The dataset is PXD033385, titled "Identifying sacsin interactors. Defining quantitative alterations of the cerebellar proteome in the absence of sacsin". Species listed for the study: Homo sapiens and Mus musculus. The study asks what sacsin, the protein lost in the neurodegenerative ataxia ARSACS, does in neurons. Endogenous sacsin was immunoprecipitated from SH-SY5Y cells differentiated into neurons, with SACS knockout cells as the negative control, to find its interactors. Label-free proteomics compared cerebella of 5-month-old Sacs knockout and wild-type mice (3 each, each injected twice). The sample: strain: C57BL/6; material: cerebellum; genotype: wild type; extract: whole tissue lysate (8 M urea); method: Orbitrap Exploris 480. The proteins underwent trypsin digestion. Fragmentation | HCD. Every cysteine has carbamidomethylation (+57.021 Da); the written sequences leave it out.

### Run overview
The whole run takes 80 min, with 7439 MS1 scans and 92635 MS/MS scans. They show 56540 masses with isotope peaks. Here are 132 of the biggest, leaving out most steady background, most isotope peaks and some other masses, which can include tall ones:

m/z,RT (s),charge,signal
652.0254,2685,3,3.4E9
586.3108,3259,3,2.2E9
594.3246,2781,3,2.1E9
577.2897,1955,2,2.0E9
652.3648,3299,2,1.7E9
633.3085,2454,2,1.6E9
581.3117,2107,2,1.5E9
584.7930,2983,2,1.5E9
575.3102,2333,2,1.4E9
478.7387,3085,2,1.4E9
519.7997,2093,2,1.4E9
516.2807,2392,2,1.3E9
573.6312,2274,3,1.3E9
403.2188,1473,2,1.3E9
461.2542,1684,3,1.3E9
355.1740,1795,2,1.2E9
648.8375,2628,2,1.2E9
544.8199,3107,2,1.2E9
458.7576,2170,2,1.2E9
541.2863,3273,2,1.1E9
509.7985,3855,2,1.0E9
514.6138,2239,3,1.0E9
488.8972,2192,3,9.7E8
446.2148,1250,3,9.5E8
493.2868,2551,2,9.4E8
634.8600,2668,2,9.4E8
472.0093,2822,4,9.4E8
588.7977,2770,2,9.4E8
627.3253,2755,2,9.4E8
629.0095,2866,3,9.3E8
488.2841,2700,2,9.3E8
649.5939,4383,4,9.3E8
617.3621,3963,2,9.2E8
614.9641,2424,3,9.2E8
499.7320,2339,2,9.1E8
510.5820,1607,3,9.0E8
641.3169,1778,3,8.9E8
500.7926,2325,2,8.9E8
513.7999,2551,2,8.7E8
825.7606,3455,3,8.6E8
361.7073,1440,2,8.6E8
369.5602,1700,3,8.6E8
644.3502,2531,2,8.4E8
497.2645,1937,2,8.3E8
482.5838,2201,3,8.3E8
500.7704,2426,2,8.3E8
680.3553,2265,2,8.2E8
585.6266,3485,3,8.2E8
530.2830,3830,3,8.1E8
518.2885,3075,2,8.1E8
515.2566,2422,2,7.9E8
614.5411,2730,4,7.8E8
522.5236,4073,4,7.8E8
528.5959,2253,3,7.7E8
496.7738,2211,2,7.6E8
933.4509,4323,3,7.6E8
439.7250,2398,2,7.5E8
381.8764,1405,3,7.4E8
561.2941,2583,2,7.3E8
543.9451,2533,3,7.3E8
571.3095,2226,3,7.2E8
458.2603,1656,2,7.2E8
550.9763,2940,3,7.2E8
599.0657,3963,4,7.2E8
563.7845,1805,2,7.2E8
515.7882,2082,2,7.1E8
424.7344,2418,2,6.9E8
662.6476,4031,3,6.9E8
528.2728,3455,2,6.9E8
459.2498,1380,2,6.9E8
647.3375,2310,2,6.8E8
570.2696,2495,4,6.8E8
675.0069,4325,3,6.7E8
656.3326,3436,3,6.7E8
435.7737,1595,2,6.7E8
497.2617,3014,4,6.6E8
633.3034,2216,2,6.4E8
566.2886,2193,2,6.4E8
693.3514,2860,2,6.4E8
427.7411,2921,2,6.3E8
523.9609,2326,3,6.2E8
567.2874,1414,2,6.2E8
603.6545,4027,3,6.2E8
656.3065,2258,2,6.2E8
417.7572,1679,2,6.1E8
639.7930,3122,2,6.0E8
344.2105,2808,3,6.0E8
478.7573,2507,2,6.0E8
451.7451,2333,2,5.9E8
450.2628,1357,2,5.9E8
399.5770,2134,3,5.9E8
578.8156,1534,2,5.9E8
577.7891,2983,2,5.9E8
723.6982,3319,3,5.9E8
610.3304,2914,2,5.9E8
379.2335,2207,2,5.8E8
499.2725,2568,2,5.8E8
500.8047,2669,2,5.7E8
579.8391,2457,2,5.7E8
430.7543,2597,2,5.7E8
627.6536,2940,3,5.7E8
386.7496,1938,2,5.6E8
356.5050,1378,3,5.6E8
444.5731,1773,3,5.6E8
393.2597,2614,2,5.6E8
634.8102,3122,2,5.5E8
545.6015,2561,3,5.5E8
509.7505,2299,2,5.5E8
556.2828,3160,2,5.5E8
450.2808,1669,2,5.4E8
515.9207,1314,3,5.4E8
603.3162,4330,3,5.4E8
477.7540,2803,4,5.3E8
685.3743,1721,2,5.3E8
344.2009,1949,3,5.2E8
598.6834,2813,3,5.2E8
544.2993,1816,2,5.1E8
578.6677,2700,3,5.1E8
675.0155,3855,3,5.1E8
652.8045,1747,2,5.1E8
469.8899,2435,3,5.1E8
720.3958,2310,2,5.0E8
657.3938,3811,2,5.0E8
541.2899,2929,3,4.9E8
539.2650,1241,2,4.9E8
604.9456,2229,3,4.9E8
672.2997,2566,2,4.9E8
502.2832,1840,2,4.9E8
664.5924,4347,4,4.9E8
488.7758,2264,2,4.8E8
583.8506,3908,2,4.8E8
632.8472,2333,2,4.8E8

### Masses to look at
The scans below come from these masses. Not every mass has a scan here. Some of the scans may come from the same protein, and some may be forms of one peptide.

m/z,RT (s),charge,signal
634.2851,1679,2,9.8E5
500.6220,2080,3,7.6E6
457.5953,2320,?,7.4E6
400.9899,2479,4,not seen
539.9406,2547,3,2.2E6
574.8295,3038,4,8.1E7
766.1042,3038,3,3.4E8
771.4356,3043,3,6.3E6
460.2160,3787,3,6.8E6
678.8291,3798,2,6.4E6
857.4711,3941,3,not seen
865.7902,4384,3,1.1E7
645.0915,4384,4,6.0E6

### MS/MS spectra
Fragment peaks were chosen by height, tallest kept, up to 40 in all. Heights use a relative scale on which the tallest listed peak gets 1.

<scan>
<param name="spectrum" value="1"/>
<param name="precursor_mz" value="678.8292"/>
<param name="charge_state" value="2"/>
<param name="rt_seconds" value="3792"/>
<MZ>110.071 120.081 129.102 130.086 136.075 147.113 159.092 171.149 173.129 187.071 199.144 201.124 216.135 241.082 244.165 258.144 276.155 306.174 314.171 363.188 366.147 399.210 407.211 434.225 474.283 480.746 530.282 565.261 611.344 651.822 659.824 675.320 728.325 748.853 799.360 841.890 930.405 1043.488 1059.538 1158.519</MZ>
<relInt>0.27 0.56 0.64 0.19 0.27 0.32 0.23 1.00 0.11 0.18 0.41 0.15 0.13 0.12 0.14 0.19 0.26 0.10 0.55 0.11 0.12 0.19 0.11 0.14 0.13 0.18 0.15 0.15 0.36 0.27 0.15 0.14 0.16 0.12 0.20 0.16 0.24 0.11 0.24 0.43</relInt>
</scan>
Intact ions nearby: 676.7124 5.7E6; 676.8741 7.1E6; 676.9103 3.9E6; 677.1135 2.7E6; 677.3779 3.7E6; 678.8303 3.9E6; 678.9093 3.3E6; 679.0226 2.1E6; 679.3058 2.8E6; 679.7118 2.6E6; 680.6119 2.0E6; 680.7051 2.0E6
Top candidate: VVDLMAYMASKE 99%
Source protein: Glyceraldehyde-3-phosphate dehydrogenase (Gapdh, P16858)
Fragment ions:
y2	276.155
y3	363.188
y4	434.225
y5	565.261
y6	728.325
y7	799.360
y8	930.405
y9	1043.488
y10	1158.519
b2	199.144
b3	314.171
y2-H2O	258.144
a2	171.149
int(SK)	216.135
int(MAY)	366.147
immonium Y	136.075

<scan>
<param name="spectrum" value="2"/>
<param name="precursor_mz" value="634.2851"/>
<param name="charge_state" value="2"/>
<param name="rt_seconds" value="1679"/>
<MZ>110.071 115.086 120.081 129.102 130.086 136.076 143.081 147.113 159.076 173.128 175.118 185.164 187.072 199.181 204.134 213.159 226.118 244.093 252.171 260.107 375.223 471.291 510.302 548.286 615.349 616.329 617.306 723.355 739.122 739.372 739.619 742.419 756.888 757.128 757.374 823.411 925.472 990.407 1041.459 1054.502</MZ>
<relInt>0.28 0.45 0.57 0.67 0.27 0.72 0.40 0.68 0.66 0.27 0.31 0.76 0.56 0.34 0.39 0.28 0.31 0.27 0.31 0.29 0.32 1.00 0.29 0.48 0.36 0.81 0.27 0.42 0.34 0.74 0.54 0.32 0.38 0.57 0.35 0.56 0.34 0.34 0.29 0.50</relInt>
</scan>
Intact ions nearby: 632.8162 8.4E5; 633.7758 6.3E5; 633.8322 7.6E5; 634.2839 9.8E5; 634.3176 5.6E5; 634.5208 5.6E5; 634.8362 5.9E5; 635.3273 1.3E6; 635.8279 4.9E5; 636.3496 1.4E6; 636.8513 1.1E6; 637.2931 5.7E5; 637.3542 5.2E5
Top candidate: GEEEFQGGMVGK 90%
Source protein: Protocadherin Fat 2 (Fat2, Q5F226)
Fragment ions:
y1	147.113
y2	204.134
y6	548.286
y8	823.411
b2	187.072
y1-H2O	129.102
y1-NH3	130.086
a2	159.076
immonium F	120.081

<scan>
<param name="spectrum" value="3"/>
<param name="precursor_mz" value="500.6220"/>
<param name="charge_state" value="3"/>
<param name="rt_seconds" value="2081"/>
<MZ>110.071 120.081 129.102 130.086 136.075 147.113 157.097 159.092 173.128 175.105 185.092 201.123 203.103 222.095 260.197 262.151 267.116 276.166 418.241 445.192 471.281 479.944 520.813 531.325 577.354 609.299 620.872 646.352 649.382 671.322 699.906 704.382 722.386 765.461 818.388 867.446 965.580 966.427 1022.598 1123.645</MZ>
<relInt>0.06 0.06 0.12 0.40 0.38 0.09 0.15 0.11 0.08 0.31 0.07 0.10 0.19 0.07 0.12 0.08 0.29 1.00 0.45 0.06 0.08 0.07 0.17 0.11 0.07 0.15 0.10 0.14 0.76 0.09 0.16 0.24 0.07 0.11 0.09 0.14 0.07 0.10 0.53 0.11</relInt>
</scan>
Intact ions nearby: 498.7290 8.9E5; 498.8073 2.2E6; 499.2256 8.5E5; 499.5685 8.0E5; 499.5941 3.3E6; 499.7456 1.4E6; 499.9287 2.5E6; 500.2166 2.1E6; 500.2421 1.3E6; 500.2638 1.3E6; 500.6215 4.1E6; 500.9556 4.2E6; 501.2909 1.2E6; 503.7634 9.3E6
Top candidate: TTGSIVIARPLDTR 99%
Source protein: Protocadherin Fat 2 (Fat2, Q5F226)
Fragment ions:
y2	276.166
y8++	471.281
y9++	520.813
y10++	577.354
y11++	620.872
y12++	649.382
y13++	699.906
b2	203.103
b2-H2O	185.092
a2	175.105
int(SI-CO)	173.128
int(SI)	201.123
Probable second peptide in the scan: ITHQELEDLGVSR, 3+, precursor 499.59. Ions: y2 262.151, y4 418.241, y5 531.325, b5 609.299, y6 646.352, b6 722.386

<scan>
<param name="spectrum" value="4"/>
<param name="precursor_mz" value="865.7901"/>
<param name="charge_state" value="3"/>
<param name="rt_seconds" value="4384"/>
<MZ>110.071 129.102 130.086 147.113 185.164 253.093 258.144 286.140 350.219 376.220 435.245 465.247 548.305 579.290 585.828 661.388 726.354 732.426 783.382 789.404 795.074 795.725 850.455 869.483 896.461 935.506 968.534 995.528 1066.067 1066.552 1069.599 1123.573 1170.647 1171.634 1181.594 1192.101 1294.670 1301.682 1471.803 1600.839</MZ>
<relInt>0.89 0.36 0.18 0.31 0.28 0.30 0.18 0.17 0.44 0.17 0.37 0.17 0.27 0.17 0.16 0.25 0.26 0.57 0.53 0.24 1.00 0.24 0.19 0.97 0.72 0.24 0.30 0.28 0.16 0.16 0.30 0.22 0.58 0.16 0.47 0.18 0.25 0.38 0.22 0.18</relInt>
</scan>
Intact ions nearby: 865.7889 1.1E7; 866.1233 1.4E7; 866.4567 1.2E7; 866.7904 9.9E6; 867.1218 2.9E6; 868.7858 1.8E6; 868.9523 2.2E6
Top candidate: VIHDNFGIVEGLMTTVHAITATQK 99%
Source protein: Glyceraldehyde-3-phosphate dehydrogenase (Gapdh, P16858)
Fragment ions:
y1	147.113
y3	376.220
y5	548.305
y6	661.388
y7	732.426
y8	869.483
y8++	435.245
y10	1069.599
y11	1170.647
y11++	585.828
y12	1301.682
y14	1471.803
y15	1600.839
y16++	850.455
y18++	935.506
y20++	1066.067
y21++	1123.573
y22++	1192.101
y22+++	795.074
b3	350.219
b4	465.247
b5	579.290
b6	726.354
b7	783.382
b8	896.461
b9	995.528
b11	1181.594
b12	1294.670
y1-H2O	129.102
y1-NH3	130.086
y2-NH3	258.144
b20-NH3++	1066.552
a2	185.164
int(HD)	253.093
int(VEG)	286.140
immonium H	110.071

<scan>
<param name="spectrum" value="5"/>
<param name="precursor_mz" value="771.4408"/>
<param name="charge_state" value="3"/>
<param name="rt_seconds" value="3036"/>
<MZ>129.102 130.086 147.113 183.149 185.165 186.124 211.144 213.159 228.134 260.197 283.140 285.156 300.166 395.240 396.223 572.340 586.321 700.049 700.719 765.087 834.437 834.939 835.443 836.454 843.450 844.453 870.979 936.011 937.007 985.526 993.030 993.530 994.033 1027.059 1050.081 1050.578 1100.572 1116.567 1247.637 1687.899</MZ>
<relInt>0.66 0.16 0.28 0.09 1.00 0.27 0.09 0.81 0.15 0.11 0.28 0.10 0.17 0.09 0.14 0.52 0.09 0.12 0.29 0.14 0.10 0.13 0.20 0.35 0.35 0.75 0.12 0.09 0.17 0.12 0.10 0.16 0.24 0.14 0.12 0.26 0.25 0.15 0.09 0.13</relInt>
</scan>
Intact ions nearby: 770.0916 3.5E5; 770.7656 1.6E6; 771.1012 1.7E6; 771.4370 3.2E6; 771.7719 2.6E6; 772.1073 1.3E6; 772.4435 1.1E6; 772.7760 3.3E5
Top candidate: LVINGKP[Oxidation]ITIFQERDPTNIK 35%
Source protein: Glyceraldehyde-3-phosphate dehydrogenase (Gapdh, P16858), if the peptide is right
Fragment ions:
y1	147.113
y2	260.197
y5	572.340
y9	1100.572
y10	1247.637
y14	1687.899
y14++	844.453
y16++	937.007
y17++	994.033
y18++	1050.578
y18+++	700.719
b2	213.159
b15++	870.979
b18++	1027.059
y1-H2O	129.102
y1-NH3	130.086
y14-H2O++	835.443
y17-NH3++	985.526
a2	185.165
int(GK)	186.124
int(IN)	228.134
int(ING)	285.156
int(NGK)	300.166

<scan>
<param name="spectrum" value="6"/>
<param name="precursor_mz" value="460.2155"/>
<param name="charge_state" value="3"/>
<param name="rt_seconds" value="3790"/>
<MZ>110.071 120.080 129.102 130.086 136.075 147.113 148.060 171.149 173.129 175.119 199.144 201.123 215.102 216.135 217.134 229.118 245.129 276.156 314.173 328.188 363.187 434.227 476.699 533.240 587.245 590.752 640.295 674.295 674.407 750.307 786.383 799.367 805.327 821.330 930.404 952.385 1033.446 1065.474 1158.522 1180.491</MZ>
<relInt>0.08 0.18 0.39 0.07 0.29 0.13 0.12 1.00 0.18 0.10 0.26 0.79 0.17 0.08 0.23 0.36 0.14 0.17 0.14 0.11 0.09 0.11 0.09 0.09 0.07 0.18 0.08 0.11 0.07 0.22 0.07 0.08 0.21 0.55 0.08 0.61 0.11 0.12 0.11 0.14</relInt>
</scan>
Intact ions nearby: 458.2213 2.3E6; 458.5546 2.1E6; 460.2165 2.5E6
Top candidate: unassigned

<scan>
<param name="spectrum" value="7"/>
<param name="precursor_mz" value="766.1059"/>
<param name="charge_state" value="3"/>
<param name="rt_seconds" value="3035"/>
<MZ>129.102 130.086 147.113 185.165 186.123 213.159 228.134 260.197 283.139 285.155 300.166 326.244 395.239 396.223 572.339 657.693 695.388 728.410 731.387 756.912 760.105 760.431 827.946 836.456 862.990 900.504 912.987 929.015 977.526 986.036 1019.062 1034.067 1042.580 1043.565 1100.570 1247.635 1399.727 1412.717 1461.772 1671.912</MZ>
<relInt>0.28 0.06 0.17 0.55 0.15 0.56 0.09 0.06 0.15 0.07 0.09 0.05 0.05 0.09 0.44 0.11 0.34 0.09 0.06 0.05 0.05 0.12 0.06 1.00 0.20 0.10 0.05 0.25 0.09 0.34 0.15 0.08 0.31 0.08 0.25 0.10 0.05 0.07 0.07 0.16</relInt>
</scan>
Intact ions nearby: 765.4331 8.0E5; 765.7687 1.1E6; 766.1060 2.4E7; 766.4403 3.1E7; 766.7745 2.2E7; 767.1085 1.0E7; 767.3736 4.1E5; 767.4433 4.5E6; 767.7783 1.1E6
Top candidate: LVINGKPITIFQERDPTNIK 99%
Source protein: Glyceraldehyde-3-phosphate dehydrogenase (Gapdh, P16858)
Fragment ions:
y1	147.113
y2	260.197
y5	572.339
y9	1100.570
y10	1247.635
y12	1461.772
y12++	731.387
y14	1671.912
y14++	836.456
y15++	900.504
y16++	929.015
y17++	986.036
y17+++	657.693
y18++	1042.580
y18+++	695.388
y19+++	728.410
b2	213.159
b3	326.244
b15++	862.990
b18++	1019.062
y1-H2O	129.102
y1-NH3	130.086
y14-NH3++	827.946
y17-NH3++	977.526
y18-NH3++	1034.067
a2	185.165
parent-H2O+++	760.105
parent-NH3+++	760.431
int(GK)	186.123
int(IN)	228.134
int(ING)	285.155
int(NGK)	300.166

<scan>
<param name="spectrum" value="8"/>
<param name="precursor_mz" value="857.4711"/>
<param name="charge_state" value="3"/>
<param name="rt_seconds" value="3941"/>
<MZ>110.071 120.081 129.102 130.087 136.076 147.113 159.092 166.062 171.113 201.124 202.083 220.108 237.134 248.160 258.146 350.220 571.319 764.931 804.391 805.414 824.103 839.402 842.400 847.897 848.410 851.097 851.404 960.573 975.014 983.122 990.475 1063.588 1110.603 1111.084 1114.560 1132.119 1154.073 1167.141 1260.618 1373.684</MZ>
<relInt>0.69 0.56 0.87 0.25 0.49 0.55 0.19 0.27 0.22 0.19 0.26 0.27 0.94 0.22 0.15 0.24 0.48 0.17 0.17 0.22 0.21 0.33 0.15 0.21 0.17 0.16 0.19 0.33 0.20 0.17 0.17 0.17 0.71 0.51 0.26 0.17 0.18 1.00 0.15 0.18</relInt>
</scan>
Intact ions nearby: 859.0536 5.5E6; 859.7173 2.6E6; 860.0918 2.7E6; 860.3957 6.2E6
Top candidate: VHITEQSRYPPSTLPLEIFITK isolated at M+1 90%
Source protein: Protocadherin Fat 2 (Fat2, Q5F226)
Fragment ions:
y1	147.113
y2	248.160
y8	960.573
y19++	1110.603
y20++	1167.141
b2	237.134
b3	350.220
b9	1114.560
b14++	805.414
b17++	975.014
y1-H2O	129.102
y1-NH3	130.087
immonium H	110.071
immonium F	120.081
immonium Y	136.076

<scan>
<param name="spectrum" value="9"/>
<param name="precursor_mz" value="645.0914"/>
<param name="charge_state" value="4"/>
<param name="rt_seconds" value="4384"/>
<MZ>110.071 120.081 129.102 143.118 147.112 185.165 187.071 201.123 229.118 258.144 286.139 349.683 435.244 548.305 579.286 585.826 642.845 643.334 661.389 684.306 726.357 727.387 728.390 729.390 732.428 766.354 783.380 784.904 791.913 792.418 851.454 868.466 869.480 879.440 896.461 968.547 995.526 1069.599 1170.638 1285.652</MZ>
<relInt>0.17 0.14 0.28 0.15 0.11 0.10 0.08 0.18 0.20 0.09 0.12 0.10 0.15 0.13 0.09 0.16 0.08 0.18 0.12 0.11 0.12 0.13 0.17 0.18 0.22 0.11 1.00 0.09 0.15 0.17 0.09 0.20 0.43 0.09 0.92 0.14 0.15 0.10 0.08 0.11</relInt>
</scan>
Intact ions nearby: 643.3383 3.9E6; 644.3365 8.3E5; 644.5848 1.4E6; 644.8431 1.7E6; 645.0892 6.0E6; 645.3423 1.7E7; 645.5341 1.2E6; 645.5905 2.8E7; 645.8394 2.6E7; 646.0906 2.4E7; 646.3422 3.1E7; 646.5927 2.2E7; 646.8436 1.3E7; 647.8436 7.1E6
Top candidate: no confident match

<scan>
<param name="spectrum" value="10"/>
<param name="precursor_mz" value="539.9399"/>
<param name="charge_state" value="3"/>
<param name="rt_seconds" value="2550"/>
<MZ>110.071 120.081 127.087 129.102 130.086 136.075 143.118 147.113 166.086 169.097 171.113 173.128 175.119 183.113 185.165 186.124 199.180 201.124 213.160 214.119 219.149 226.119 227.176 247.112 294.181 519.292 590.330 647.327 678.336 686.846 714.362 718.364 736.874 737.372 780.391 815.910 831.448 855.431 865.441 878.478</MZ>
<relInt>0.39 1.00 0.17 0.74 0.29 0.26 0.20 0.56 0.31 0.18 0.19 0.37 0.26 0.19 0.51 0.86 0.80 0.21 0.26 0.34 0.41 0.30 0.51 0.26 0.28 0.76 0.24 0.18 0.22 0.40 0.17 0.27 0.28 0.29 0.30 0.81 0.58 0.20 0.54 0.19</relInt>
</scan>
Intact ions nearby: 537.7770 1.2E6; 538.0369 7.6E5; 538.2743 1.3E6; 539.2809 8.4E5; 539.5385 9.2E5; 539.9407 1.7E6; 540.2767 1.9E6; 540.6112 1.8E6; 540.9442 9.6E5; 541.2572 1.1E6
Top candidate: IILTDENDNAPQFK 90%
Source protein: Protocadherin Fat 2 (Fat2, Q5F226)
Fragment ions:
y1	147.113
y2	294.181
y4	519.292
y5	590.330
b2	227.176
y1-H2O	129.102
y1-NH3	130.086
a2	199.180
immonium F	120.081

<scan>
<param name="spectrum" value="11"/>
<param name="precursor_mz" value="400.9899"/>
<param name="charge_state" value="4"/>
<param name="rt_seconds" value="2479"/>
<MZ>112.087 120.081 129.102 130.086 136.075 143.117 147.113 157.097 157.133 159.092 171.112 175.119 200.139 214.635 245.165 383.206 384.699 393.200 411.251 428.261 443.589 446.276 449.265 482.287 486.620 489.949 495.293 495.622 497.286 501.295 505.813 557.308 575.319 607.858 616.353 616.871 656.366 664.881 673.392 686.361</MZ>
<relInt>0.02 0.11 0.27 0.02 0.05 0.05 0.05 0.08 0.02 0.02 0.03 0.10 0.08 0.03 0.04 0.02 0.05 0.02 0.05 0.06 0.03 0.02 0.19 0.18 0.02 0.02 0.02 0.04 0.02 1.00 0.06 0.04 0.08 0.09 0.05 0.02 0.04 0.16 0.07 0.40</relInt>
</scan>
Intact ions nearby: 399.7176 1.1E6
Top candidate: VGVNGFGRIGRLVTR 90%
Source protein: Glyceraldehyde-3-phosphate dehydrogenase (Gapdh, P16858)
Fragment ions:
y1	175.119
y11+++	411.251
y12++	673.392
y12+++	449.265
y13+++	482.287
y14+++	501.295
b2	157.097
y9-NH3++	505.813
y11-NH3++	607.858
y12-NH3++	664.881
a2	129.102
int(IG-CO)	143.117
int(IG)	171.112
immonium R-NH3	112.087
immonium F	120.081

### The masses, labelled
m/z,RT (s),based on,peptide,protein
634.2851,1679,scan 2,GEEEFQGGMVGK,Fat2
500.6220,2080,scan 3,TTGSIVIARPLDTR,Fat2
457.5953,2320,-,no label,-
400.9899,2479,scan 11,VGVNGFGRIGRLVTR,Gapdh
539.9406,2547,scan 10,IILTDENDNAPQFK,Fat2
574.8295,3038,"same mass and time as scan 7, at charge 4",LVINGKPITIFQERDPTNIK,Gapdh
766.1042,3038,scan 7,LVINGKPITIFQERDPTNIK,Gapdh
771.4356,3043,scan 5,LVINGKP[Oxidation]ITIFQERDPTNIK (only a guess),"Gapdh, if the peptide is right"
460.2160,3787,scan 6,no label,-
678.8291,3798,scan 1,VVDLMAYMASKE,Gapdh
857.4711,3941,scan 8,VHITEQSRYPPSTLPLEIFITK isolated at M+1,Fat2
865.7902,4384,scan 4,VIHDNFGIVEGLMTTVHAITATQK,Gapdh
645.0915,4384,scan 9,no label,-

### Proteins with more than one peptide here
- Scans 1, 4, 7 and 11: 4 peptides of Glyceraldehyde-3-phosphate dehydrogenase (Gapdh, P16858). These scans cover residues 4-18, 65-84, 161-184 and 322-333 of its 333 residues. Scan 5 may belong here too.
- Scans 2, 3, 8 and 10: 4 peptides of Protocadherin Fat 2 (Fat2, Q5F226). These scans cover residues 1398-1411, 2573-2586 and 3521-3554 of its 4351 residues.